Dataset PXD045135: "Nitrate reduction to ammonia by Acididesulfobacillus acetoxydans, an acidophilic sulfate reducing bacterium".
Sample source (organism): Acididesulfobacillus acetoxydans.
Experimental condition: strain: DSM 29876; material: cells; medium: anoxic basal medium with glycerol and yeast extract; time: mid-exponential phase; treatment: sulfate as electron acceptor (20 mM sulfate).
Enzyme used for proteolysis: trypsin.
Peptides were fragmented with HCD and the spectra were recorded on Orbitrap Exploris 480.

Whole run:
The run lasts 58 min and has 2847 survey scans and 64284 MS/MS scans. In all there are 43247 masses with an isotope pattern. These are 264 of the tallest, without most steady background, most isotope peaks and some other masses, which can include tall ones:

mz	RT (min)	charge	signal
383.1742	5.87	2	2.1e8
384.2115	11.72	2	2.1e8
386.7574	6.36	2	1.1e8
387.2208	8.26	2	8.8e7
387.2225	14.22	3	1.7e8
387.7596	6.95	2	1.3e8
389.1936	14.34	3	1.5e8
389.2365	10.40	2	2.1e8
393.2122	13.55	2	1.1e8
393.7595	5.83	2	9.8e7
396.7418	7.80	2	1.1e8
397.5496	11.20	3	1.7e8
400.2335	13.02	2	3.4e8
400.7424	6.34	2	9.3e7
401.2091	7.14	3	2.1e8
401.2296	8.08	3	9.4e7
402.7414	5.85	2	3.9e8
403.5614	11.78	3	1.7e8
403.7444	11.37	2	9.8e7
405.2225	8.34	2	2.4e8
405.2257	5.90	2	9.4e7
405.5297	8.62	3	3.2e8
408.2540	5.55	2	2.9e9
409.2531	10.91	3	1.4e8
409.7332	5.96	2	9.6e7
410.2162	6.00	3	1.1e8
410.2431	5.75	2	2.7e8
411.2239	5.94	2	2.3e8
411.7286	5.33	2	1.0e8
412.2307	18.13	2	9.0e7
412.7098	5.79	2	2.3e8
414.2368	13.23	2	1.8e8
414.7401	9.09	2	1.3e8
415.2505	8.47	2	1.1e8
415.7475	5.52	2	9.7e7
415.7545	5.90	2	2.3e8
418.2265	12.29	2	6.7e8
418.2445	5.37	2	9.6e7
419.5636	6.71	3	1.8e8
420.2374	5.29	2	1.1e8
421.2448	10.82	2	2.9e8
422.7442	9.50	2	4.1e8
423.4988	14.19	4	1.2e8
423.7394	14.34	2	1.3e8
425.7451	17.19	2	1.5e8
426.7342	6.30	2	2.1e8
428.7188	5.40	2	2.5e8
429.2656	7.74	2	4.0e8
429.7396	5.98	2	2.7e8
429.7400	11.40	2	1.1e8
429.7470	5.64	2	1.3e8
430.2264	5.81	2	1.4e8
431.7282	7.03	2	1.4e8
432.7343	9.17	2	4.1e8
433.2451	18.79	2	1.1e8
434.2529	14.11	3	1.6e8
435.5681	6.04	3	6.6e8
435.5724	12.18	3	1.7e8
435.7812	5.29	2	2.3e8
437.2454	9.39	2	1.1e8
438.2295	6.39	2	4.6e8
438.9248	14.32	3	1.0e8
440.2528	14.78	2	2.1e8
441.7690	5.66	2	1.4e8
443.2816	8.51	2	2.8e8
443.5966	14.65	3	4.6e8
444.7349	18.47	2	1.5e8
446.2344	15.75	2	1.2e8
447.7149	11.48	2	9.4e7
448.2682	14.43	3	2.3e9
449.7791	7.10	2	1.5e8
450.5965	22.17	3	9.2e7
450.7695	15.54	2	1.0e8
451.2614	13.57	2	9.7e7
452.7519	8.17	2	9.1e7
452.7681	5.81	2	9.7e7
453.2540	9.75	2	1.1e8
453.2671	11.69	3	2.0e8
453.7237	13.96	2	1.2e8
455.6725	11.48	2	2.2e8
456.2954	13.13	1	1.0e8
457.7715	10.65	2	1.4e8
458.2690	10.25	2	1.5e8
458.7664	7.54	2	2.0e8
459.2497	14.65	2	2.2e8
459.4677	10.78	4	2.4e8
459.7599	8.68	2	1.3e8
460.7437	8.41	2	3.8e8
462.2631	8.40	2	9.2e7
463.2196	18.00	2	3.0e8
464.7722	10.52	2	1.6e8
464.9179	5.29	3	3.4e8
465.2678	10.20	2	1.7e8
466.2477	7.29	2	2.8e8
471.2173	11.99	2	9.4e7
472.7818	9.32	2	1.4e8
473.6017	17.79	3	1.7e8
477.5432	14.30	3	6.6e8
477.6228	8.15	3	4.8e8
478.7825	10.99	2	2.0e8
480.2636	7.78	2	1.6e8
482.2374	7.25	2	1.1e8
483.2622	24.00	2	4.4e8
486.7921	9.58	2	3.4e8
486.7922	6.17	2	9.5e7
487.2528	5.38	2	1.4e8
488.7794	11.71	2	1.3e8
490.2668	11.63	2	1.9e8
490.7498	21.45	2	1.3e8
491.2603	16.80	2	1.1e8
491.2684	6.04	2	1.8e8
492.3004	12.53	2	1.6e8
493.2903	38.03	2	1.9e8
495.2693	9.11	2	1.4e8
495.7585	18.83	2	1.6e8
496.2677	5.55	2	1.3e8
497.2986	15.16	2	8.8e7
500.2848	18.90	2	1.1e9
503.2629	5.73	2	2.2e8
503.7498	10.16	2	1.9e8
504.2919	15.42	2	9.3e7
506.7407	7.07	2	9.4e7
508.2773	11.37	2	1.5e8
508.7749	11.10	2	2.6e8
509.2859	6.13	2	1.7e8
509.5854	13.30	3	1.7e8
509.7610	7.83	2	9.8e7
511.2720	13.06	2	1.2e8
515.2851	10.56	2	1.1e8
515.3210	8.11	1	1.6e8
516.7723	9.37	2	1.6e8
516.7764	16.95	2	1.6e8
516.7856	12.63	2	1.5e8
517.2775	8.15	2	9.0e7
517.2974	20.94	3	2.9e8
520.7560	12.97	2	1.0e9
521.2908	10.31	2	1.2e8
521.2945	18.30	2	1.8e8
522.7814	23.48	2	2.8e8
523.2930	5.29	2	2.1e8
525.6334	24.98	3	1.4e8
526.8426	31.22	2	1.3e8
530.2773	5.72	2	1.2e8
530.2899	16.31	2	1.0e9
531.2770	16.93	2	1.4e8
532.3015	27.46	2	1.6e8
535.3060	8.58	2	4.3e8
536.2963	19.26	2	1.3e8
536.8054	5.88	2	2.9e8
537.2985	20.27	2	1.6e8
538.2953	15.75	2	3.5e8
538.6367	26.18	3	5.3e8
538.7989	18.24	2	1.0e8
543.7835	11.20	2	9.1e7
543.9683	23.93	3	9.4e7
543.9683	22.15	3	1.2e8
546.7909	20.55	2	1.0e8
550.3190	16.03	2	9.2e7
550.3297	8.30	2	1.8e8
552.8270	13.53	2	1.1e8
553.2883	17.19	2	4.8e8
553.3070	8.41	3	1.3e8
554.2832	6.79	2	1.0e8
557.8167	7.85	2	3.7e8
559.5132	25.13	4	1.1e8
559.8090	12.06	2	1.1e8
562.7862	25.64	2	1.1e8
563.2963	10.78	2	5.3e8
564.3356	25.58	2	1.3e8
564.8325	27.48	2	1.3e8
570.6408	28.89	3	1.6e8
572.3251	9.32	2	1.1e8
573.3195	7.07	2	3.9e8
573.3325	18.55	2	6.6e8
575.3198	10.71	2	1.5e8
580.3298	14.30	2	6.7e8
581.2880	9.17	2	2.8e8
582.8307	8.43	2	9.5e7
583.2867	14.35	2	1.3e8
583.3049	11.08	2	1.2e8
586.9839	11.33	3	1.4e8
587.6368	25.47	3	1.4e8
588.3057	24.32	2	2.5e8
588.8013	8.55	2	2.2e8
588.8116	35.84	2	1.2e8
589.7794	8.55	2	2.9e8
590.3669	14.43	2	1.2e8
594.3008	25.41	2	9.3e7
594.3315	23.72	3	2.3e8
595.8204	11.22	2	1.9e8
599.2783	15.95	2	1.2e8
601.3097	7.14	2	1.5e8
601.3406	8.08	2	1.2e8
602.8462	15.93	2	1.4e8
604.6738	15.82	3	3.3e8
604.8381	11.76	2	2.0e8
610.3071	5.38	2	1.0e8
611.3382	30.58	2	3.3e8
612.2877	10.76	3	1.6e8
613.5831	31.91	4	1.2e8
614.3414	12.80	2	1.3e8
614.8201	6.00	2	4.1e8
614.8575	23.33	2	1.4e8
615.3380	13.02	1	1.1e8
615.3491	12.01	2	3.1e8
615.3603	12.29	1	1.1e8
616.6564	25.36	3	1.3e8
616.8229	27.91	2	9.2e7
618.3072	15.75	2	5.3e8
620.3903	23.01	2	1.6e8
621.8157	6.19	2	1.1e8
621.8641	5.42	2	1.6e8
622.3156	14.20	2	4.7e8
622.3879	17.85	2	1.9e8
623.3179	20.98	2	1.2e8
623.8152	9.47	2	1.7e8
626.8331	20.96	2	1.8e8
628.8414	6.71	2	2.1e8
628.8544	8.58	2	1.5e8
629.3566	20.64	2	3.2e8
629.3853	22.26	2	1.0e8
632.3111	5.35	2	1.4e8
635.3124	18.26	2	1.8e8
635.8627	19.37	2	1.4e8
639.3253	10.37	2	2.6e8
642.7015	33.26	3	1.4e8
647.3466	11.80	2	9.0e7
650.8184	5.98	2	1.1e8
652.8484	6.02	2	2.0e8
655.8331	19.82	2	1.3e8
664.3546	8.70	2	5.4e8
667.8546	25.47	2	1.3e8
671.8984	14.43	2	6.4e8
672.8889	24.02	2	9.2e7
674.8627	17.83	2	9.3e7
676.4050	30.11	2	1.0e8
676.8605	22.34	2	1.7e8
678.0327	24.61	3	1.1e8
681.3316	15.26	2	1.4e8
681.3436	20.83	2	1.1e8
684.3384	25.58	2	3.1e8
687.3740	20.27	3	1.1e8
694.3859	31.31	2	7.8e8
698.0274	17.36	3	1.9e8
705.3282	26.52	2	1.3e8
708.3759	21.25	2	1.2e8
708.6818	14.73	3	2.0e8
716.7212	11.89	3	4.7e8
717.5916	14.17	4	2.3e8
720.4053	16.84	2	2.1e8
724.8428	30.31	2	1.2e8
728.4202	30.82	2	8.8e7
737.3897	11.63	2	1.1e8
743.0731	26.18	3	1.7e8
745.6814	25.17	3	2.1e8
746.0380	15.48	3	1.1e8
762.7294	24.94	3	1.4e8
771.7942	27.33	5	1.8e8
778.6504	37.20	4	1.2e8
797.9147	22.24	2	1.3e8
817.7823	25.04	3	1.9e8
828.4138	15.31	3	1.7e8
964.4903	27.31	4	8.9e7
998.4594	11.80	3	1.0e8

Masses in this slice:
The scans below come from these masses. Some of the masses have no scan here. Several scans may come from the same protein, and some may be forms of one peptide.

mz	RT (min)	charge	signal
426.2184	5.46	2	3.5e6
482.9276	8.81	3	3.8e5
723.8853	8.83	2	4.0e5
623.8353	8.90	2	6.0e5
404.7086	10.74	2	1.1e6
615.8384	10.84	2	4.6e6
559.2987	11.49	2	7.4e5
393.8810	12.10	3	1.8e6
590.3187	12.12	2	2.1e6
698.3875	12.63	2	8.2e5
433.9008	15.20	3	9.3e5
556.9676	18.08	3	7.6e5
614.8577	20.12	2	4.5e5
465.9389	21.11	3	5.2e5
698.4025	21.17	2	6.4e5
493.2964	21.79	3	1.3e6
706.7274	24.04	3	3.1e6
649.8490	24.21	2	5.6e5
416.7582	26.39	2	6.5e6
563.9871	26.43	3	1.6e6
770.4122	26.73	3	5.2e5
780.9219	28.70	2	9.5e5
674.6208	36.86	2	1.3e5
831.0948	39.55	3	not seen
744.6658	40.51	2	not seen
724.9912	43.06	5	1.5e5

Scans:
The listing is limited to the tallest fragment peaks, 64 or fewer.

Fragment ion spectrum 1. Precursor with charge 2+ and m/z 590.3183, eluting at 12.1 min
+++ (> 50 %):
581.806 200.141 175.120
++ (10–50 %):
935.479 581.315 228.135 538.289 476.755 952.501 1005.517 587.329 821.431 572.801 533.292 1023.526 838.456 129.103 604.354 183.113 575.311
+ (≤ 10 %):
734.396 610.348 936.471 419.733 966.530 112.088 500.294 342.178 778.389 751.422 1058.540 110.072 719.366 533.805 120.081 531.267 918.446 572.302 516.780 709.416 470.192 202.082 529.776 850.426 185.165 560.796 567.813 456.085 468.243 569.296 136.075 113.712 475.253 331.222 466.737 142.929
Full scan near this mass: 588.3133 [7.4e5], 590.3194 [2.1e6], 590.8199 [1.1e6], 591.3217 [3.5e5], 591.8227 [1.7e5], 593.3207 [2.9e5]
Peptide call: NLNSFSSVRR
Confidence in the match: very strong, 99%
Explained peaks: p-NH3++ (581.806), a2 (200.141), y1 (175.120), y8-NH3 (935.479), p-H2O++ (581.315), b2 (228.135), y8++ (476.755), y8 (952.501), b9 (1005.517), y5-NH3 (587.329), y7-NH3 (821.431), y9++ (533.292), y7 (838.456), y5 (604.354), y6-NH3 (734.396), y7++ (419.733), imm(R-NH3) (112.088), y4-NH3 (500.294), b3 (342.178), y6 (751.422), imm(F) (120.081), NS internal (202.082), y8-NH3++ (468.243), y2 (331.222)

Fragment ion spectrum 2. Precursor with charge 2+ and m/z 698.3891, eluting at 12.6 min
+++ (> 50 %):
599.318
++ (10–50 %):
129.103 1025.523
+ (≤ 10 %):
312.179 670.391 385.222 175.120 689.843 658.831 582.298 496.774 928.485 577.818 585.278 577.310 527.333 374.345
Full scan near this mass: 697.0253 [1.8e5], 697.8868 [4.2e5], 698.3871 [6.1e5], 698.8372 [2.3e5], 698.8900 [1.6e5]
Peptide call: unassigned

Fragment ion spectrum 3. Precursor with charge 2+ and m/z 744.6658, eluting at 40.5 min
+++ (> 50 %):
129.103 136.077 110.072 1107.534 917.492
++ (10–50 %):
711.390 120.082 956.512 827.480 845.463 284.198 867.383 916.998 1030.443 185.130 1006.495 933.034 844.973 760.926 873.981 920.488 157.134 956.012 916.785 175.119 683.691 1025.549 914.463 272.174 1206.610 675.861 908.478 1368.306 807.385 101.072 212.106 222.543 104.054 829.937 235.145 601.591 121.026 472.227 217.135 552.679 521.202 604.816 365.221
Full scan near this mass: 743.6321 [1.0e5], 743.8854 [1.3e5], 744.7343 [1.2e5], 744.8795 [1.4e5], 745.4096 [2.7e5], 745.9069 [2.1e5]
Peptide call: no peptide assigned

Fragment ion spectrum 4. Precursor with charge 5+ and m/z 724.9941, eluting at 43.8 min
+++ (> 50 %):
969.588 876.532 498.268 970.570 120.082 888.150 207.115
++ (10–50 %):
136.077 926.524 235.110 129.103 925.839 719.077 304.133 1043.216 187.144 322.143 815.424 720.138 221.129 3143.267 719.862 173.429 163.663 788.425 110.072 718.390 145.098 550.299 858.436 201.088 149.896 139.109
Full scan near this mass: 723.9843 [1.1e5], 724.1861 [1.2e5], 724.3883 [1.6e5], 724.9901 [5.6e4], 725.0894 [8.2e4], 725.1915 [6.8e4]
Peptide call: unknown

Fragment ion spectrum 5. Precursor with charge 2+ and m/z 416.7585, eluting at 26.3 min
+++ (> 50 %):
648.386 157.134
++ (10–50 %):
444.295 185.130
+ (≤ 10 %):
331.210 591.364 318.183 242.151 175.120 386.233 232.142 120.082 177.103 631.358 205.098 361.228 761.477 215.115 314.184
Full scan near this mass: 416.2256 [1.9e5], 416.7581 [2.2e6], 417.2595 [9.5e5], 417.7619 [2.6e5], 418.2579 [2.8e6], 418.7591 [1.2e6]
Peptide call: AIGFLVGR
Confidence in the match: very strong, 99%
Explained peaks: y6 (648.386), a2 (157.134), y4 (444.295), b2 (185.130), y3 (331.210), y5 (591.364), IGF internal (318.183), b3 (242.151), y1 (175.120), y2 (232.142), imm(F) (120.082), GF-CO internal (177.103), y6-NH3 (631.358), GF internal (205.098), y7 (761.477), y2-NH3 (215.115), y3-NH3 (314.184)

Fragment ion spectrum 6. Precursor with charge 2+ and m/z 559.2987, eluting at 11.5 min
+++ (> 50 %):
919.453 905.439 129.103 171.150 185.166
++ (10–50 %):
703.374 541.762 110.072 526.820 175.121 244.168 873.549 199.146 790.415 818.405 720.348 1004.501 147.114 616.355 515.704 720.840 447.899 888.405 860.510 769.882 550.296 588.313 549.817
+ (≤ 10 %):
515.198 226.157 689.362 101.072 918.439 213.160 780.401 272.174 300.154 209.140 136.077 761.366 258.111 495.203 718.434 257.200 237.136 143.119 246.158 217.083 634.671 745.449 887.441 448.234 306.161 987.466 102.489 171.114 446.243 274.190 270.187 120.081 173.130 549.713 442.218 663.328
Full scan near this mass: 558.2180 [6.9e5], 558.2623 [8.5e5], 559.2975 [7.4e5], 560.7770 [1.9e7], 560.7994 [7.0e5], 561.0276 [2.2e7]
Peptide call: VVTDSGIAEAR
Confidence in the match: very strong, 99%
Explained peaks: y9 (919.453), a2 (171.150), y7 (703.374), y1 (175.121), b2 (199.146), y8 (818.405), p-H2O++ (550.296), y2 (246.158), y4 (446.243)

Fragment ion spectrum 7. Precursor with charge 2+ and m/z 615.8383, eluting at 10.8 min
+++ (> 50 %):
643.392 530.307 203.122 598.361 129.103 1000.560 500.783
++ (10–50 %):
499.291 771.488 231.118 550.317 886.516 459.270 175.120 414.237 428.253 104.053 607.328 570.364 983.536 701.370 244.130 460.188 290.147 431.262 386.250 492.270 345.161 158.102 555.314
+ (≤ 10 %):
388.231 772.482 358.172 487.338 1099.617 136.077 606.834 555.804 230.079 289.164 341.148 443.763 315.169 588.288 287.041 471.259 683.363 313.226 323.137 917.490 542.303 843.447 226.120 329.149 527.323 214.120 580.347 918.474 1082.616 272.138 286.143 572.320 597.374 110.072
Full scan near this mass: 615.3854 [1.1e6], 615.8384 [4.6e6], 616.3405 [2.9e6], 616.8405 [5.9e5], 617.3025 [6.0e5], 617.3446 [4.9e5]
Peptide call: MVNDKLAAVNR
Confidence in the match: very strong, 99%
Explained peaks: y6 (643.392), y5 (530.307), a2 (203.122), y9 (1000.560), y9++ (500.783), y7 (771.488), b2 (231.118), y10++ (550.317), y8 (886.516), y4 (459.270), y1 (175.120), DKLA internal (428.253), imm(M) (104.053), p-NH3++ (607.328), y9-NH3 (983.536), b6 (701.370), DK internal (244.130), b4 (460.188), y7++ (386.250), y9-NH3++ (492.270), b3 (345.161), y3 (388.231), NDK internal (358.172), p-H2O++ (606.834), ND internal (230.079), y2 (289.164), y8++ (443.763), b5 (588.288), NDKL internal (471.259), b6-H2O (683.363), KLA internal (313.226), b8 (843.447), VND internal (329.149), VN internal (214.120), y2-NH3 (272.138)

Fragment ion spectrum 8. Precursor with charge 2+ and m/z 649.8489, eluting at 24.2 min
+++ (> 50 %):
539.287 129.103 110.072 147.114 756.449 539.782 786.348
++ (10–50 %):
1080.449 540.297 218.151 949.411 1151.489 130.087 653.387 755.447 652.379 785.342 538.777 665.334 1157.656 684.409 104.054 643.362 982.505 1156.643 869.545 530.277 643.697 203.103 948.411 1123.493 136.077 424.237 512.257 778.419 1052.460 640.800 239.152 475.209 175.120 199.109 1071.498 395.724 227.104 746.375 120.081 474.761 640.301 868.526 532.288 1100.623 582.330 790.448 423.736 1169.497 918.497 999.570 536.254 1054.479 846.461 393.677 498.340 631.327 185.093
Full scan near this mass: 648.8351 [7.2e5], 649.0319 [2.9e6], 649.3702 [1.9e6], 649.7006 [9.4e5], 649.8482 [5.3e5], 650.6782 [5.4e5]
Peptide call: TTIGFIGTGVM(+15.99)GK picked at isotope +1
Confidence in the match: moderate, 75%
Explained peaks: y11-H2O++ (539.287), y1-H2O (129.103), y1 (147.114), y11-NH3++ (539.782), y1-NH3 (130.087), y7 (665.334), imm(M) (104.054), y10 (982.505), b2 (203.103), y8 (778.419), imm(F) (120.081), b2-H2O (185.093)

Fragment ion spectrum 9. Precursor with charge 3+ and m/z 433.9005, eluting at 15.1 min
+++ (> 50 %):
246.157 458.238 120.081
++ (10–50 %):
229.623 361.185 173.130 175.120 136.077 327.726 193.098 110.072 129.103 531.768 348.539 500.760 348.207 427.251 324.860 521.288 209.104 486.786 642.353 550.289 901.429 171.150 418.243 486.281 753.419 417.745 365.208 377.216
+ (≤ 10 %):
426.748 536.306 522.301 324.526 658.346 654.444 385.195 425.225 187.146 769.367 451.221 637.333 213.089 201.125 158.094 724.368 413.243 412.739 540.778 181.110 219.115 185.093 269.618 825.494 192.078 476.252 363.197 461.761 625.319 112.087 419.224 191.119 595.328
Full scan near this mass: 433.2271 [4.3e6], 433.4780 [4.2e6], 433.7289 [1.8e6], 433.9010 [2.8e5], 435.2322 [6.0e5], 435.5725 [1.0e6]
Peptide call: SIVVDQHFAQR
Confidence in the match: very strong, 99%
Explained peaks: imm(F) (120.081), a2 (173.130), y1 (175.120), imm(H) (110.072), y8++ (500.760), y4 (521.288), b6 (642.353), y9++ (550.289), y7 (901.429), y5 (658.346), y6-NH3++ (385.195), y7++ (451.221), b2 (201.125), y1-NH3 (158.094), b6-NH3 (625.319), imm(R-NH3) (112.087)
Another precursor seems to contribute: AHRPYKVFASDPDAR (4+), giving b2 (209.104), y2 (246.157), y3 (361.185), b3 (365.208), y4 (458.238), b6 (753.419)

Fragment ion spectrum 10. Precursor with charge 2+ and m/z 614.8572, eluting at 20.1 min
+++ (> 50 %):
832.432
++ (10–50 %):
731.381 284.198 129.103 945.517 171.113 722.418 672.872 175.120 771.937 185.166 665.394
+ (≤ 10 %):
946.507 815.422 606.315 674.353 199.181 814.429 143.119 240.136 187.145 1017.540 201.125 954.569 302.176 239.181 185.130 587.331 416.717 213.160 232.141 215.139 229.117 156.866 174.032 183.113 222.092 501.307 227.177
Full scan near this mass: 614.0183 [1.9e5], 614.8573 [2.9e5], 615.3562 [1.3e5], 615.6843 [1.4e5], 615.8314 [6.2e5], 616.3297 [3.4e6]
Peptide call: VALITGSGQGLGR
Confidence in the match: very strong, 99%
Explained peaks: y9 (832.432), y8 (731.381), b3 (284.198), y10 (945.517), b2 (171.113), y1 (175.120), y7 (674.353), LI-CO internal (199.181), y9-H2O (814.429), a2 (143.119), IT-CO internal (187.145), AL internal (185.130), y6 (587.331), y9++ (416.717), y2 (232.141), IT internal (215.139), LI internal (227.177)

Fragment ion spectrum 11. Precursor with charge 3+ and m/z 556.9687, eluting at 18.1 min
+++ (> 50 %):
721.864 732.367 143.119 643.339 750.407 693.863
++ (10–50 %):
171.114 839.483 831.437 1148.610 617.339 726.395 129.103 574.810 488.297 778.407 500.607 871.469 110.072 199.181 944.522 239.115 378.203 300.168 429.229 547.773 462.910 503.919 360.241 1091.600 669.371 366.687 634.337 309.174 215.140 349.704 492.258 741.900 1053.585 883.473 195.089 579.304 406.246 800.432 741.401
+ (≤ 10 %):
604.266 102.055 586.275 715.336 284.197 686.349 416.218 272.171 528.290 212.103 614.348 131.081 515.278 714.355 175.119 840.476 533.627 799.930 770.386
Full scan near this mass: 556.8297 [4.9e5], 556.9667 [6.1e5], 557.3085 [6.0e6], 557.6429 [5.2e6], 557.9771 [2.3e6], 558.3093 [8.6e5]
Peptide call: ILSALNERPEFHSR
Confidence in the match: moderate, 65%
Explained peaks: y12++ (721.864), y13++ (778.407), imm(H) (110.072), a2 (199.181), b7 (741.401), imm(E) (102.055), y9++ (586.275), y1 (175.119)
Another precursor seems to contribute: AVLTHGFLVDEQGRK (3+), giving b2 (171.114), b3 (284.197), y4 (488.297), y5 (617.339), b7 (726.395), y6 (732.367), y8 (944.522), y10 (1148.610)

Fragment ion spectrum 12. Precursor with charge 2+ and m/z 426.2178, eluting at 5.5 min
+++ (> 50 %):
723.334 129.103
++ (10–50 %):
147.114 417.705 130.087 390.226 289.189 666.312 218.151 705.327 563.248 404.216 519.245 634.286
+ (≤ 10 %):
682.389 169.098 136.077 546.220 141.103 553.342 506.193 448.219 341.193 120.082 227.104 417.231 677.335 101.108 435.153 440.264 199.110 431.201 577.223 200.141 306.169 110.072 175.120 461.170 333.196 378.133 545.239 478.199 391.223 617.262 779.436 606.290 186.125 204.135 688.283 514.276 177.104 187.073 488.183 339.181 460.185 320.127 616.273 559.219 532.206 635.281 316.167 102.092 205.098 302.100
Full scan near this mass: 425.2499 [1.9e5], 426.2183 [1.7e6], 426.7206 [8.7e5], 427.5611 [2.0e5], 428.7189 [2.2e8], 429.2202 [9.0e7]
Peptide call: KGFDDAAK
Confidence in the match: very strong, 99%
Explained peaks: y7 (723.334), y1-H2O (129.103), y1 (147.114), p-NH3++ (417.705), y1-NH3 (130.087), y3 (289.189), y6 (666.312), y2 (218.151), b7 (705.327), b5 (563.248), y4 (404.216), y5 (519.245), b6 (634.286), b2-NH3 (169.098), b5-NH3 (546.220), b4 (448.219), imm(F) (120.082), a1 (101.108), GFDD internal (435.153), y2-H2O (200.141), b3 (333.196), FDD internal (378.133), b5-H2O (545.239), b6-NH3 (617.262), a6 (606.290), b2 (186.125), GF-CO internal (177.104), DA internal (187.073), GFD internal (320.127), b6-H2O (616.273), b3-NH3 (316.167), GF internal (205.098), DDA internal (302.100)

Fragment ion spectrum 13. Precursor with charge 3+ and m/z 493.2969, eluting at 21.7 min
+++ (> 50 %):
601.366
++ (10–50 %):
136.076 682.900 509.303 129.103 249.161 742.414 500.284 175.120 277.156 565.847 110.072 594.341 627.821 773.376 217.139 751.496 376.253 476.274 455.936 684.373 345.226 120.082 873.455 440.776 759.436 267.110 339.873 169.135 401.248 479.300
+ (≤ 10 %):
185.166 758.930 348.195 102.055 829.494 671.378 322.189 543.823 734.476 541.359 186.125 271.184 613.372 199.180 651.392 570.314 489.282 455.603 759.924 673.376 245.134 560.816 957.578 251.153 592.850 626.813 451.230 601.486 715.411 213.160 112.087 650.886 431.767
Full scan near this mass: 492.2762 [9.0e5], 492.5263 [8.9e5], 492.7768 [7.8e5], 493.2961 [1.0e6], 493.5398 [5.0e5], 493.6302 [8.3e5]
Peptide call: LYALHEPLPLRR
Confidence in the match: very strong, 99%
Explained peaks: y10++ (601.366), imm(Y) (136.076), y11++ (682.900), y8++ (509.303), a2 (249.161), y1 (175.120), b2 (277.156), y9++ (565.847), imm(H) (110.072), y6 (751.496), y6++ (376.253), y7++ (440.776), HE internal (267.110), y10+++ (401.248), b3 (348.195), imm(E) (102.055), ALH internal (322.189), y6-NH3 (734.476), y4 (541.359), y4++ (271.184), y11+++ (455.603), LH internal (251.153), y10-NH3++ (592.850), ALHE internal (451.230), imm(R-NH3) (112.087), y7-H2O++ (431.767)

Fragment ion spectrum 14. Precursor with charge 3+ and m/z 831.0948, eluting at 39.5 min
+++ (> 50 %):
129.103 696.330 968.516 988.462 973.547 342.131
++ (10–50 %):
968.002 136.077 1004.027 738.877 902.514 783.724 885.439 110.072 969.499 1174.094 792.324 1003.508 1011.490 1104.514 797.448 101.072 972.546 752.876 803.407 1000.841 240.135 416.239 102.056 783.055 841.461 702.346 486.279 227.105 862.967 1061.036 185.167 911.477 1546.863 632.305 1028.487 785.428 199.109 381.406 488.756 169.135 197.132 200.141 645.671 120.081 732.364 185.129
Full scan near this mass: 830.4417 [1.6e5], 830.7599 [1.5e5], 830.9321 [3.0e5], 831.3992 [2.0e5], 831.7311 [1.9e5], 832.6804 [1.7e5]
Peptide call: not identified

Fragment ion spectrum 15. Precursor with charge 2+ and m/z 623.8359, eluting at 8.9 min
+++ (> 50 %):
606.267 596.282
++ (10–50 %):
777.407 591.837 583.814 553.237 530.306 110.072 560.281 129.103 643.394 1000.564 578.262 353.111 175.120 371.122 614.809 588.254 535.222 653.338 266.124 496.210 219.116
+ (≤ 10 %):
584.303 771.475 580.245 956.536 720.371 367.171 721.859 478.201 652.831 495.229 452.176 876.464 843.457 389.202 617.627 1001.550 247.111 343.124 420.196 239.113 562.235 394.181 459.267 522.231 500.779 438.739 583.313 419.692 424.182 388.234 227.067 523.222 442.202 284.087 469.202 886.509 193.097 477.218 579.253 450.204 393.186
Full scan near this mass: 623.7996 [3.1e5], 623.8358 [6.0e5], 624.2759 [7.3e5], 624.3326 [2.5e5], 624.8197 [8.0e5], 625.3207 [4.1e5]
Against scan 7, the neutral mass is about 16.00 Da heavier. Recurring here: scan 7's y3, y4, y5, y6, y7, y8, y9 and y9++. Moved by the same mass: that scan's b2 to 247.111.
Peptide call: M(+15.99)VNDKLAAVNR
Confidence in the match: strong, 90%
Explained peaks: p-CH4SO++ (591.837), y5 (530.306), y6 (643.394), y9 (1000.564), y1 (175.120), a2 (219.116), y7 (771.475), b2 (247.111), y4 (459.267), y9++ (500.779), y3 (388.234), y8 (886.509)

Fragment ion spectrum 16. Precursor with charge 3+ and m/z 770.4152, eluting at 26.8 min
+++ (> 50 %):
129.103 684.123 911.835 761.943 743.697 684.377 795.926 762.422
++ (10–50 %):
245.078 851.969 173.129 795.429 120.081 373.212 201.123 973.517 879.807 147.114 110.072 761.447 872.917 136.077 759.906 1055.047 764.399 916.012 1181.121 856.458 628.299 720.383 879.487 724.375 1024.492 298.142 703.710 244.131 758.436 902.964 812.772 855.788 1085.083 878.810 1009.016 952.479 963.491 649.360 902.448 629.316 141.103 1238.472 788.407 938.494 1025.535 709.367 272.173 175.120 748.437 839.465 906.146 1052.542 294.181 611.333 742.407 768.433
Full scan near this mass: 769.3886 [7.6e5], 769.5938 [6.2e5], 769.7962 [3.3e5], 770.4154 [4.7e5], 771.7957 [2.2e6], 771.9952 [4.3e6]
Peptide call: SLYDKLAAQGANERGTQVLFK
Confidence in the match: very strong, 99%
Explained peaks: y1-H2O (129.103), y15++ M+1 (795.926), y16++ (851.969), a2 (173.129), y15++ (795.429), imm(F) (120.081), b2 (201.123), y18++ (973.517), y1 (147.114), imm(Y) (136.077), y14++ (759.906), y19++ (1055.047), p-H2O+++ (764.399), y17++ (916.012), b6 (720.383), y13++ (724.375), y19+++ (703.710), b17++ (902.448), y2 (294.181)

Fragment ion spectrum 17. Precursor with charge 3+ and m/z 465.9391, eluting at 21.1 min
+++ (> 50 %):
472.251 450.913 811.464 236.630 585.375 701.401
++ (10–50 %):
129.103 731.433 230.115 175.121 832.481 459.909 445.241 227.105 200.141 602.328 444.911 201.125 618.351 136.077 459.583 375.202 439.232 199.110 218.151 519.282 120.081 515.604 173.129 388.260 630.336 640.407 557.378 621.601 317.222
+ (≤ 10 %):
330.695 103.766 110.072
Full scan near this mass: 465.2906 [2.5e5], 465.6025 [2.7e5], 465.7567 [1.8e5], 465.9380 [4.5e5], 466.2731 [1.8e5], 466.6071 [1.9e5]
Peptide call: IRTTLPELPAER
Confidence in the match: strong, 90%
Explained peaks: y4 (472.251), b7 (811.464), y4++ (236.630), b5 (585.375), y1 (175.121), y3 (375.202), a5 (557.378)

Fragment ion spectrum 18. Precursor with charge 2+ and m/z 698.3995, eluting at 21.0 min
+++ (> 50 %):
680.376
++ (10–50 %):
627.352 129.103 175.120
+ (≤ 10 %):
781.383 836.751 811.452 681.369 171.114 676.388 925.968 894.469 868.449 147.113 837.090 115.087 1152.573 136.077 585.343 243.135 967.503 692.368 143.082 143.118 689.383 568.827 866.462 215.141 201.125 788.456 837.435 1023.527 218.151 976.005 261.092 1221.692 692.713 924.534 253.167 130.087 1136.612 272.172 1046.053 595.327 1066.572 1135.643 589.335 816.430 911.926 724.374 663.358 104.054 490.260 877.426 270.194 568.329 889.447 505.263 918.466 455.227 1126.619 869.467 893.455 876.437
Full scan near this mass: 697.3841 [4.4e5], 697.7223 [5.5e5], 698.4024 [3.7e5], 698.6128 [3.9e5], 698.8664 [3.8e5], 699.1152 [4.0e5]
Peptide call: IRTTLPELPAER
Confidence in the match: strong, 90%
Explained peaks: y1 (175.120), y5 (585.343), b11 (1221.692), b2-NH3 (253.167), b2 (270.194), y4-NH3 (455.227), y10 (1126.619)

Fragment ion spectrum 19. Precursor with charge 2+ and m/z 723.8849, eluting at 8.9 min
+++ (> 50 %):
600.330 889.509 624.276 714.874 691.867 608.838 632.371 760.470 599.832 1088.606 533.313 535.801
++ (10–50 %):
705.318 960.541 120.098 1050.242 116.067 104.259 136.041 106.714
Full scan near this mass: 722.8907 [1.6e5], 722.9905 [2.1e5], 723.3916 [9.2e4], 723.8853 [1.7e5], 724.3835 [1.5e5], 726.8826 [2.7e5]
Peptide call: TEQQAEKVSLASR
Confidence in the match: very strong, 99%
Explained peaks: y11-NH3++ (600.330), y8 (889.509), p-H2O++ (714.874), y11++ (608.838), y6 (632.371), y7 (760.470), y11-H2O++ (599.832), y10 (1088.606), y5 (533.313), y10-H2O++ (535.801), y9 (960.541)

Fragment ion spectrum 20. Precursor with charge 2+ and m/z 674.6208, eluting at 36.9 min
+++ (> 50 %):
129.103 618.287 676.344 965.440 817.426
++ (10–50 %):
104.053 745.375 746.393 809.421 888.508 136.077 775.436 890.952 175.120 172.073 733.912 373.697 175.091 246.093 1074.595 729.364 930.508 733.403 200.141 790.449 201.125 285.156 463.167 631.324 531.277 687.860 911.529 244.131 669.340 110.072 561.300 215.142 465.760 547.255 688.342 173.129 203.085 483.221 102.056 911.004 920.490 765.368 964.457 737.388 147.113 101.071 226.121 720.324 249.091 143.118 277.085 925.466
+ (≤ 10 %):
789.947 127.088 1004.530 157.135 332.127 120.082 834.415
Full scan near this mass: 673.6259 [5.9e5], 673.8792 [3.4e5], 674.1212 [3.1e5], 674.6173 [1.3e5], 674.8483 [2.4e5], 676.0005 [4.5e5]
Peptide call: unknown

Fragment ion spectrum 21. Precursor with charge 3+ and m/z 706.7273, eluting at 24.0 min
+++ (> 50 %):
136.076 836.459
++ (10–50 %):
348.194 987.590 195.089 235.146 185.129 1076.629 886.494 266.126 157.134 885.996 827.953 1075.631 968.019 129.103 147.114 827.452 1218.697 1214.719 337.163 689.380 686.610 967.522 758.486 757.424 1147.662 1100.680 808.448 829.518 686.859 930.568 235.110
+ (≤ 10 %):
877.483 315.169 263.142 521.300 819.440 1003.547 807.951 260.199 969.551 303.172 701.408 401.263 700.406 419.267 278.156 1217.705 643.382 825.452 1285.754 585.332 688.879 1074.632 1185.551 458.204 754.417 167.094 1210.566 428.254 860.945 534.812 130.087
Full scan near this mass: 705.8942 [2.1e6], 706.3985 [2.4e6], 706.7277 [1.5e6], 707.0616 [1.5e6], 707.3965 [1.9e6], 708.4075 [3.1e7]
Peptide call: LAYVGTNNANLGTAGAKEILK
Confidence in the match: very strong, 99%
Explained peaks: imm(Y) (136.076), y17++ (836.459), b3 (348.194), y10 (987.590), YV-CO internal (235.146), b2 (185.129), y18++ M+1 (886.494), a2 (157.134), y18++ (885.996), y17-NH3++ (827.953), y19++ M+1 (968.019), y1-H2O (129.103), y1 (147.114), y17-H2O++ (827.452), y12 (1214.719), y19++ (967.522), y7 (758.486), y15++ (757.424), y11 (1100.680), y16++ M+1 (808.448), y8 (829.518), y9 (930.568), AY internal (235.110), y18-NH3++ (877.483), YV internal (263.142), y16++ (807.951), y2 (260.199), y14++ (700.406), y13++ (643.382), y13 (1285.754), y1-NH3 (130.087)

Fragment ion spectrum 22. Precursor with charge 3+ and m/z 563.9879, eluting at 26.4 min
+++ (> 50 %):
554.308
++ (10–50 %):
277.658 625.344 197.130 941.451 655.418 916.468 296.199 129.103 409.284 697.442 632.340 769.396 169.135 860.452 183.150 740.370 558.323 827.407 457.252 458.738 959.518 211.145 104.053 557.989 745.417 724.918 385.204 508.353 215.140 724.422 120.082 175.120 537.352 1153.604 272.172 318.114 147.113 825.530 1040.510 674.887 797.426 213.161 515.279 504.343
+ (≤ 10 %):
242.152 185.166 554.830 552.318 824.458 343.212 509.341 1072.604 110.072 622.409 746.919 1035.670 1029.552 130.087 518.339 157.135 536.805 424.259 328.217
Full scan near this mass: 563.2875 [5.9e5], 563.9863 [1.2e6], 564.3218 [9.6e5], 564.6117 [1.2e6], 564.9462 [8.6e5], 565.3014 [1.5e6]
Peptide call: AGIPVVLVNSDAPNAPR
Confidence in the match: very strong, 99%
Explained peaks: y5 (554.308), y5++ (277.658), y6 (625.344), y9 (941.451), PVV internal (296.199), IPVV internal (409.284), y7 (740.370), y8 (827.407), y4 (457.252), PVVLV internal (508.353), y1 (175.120), y11 (1153.604), y2 (272.172), y10 (1040.510), b3 (242.152), y3 (343.212)

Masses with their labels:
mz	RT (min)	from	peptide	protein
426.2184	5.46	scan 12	KGFDDAAK	Periplasmic binding protein domain (A0A8S0WXK9)
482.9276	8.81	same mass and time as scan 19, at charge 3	TEQQAEKVSLASR	Methyl-accepting chemotaxis (MCP) signaling domain protein (A0A8S0VVJ5)
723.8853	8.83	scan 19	TEQQAEKVSLASR	Methyl-accepting chemotaxis (MCP) signaling domain protein (A0A8S0VVJ5)
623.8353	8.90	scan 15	M(+15.99)VNDKLAAVNR	Methyl-accepting chemotaxis (MCP) signaling domain protein (A0A8S0VVJ5)
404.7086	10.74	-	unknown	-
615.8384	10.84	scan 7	MVNDKLAAVNR	Methyl-accepting chemotaxis (MCP) signaling domain protein (A0A8S0VVJ5)
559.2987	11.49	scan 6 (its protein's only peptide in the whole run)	VVTDSGIAEAR	ROK family (A0A8S0Y404) (rests on one peptide)
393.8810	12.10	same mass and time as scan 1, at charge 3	NLNSFSSVRR	gatB
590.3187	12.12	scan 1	NLNSFSSVRR	gatB
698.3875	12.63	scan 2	unknown	-
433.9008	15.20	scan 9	SIVVDQHFAQR	Cyanophycinase (A0A8S0Y1S4)
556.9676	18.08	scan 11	ILSALNERPEFHSR (uncertain)	truA, if the peptide is right
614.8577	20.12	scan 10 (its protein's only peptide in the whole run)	VALITGSGQGLGR	3-oxoacyl-[acyl-carrier-protein] reductase FabG (A0A8S0Y488) (rests on one peptide)
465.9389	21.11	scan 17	IRTTLPELPAER	gatB
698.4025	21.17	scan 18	IRTTLPELPAER	gatB
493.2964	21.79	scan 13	LYALHEPLPLRR	truA
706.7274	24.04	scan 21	LAYVGTNNANLGTAGAKEILK	Periplasmic binding protein domain (A0A8S0WXK9)
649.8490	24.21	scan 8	TTIGFIGTGVM(+15.99)GK picked at isotope +1 (uncertain)	2-hydroxy-3-oxopropionate reductase (A0A8S0Y2A9), if the peptide is right
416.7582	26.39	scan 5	AIGFLVGR	gatB
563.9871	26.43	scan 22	AGIPVVLVNSDAPNAPR	Periplasmic binding protein domain (A0A8S0WXK9)
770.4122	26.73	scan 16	SLYDKLAAQGANERGTQVLFK	2-hydroxy-3-oxopropionate reductase (A0A8S0Y2A9)
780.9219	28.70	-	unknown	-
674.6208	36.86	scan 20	unknown	-
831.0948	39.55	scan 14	unknown	-
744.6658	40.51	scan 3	unknown	-
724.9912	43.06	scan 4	unknown	-

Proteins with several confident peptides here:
- Scans 1, 5, 17 and 18: 3 peptides of Aspartyl/glutamyl-tRNA(Asn/Gln) amidotransferase subunit B (gatB, A0A8S0WQ50). These scans cover residues 223-232, 298-309 and 452-459 of its 482 residues.
- Scans 7, 15 and 19: 2 peptides of Methyl-accepting chemotaxis (MCP) signaling domain protein (DEACI_0269, A0A8S0VVJ5). These scans cover residues 169-179 and 336-348 of its 576 residues.
- Scans 12, 21 and 22: 3 peptides of Periplasmic binding protein domain (DEACI_1349, A0A8S0WXK9). These scans cover residues 59-66 and 120-157 of its 330 residues.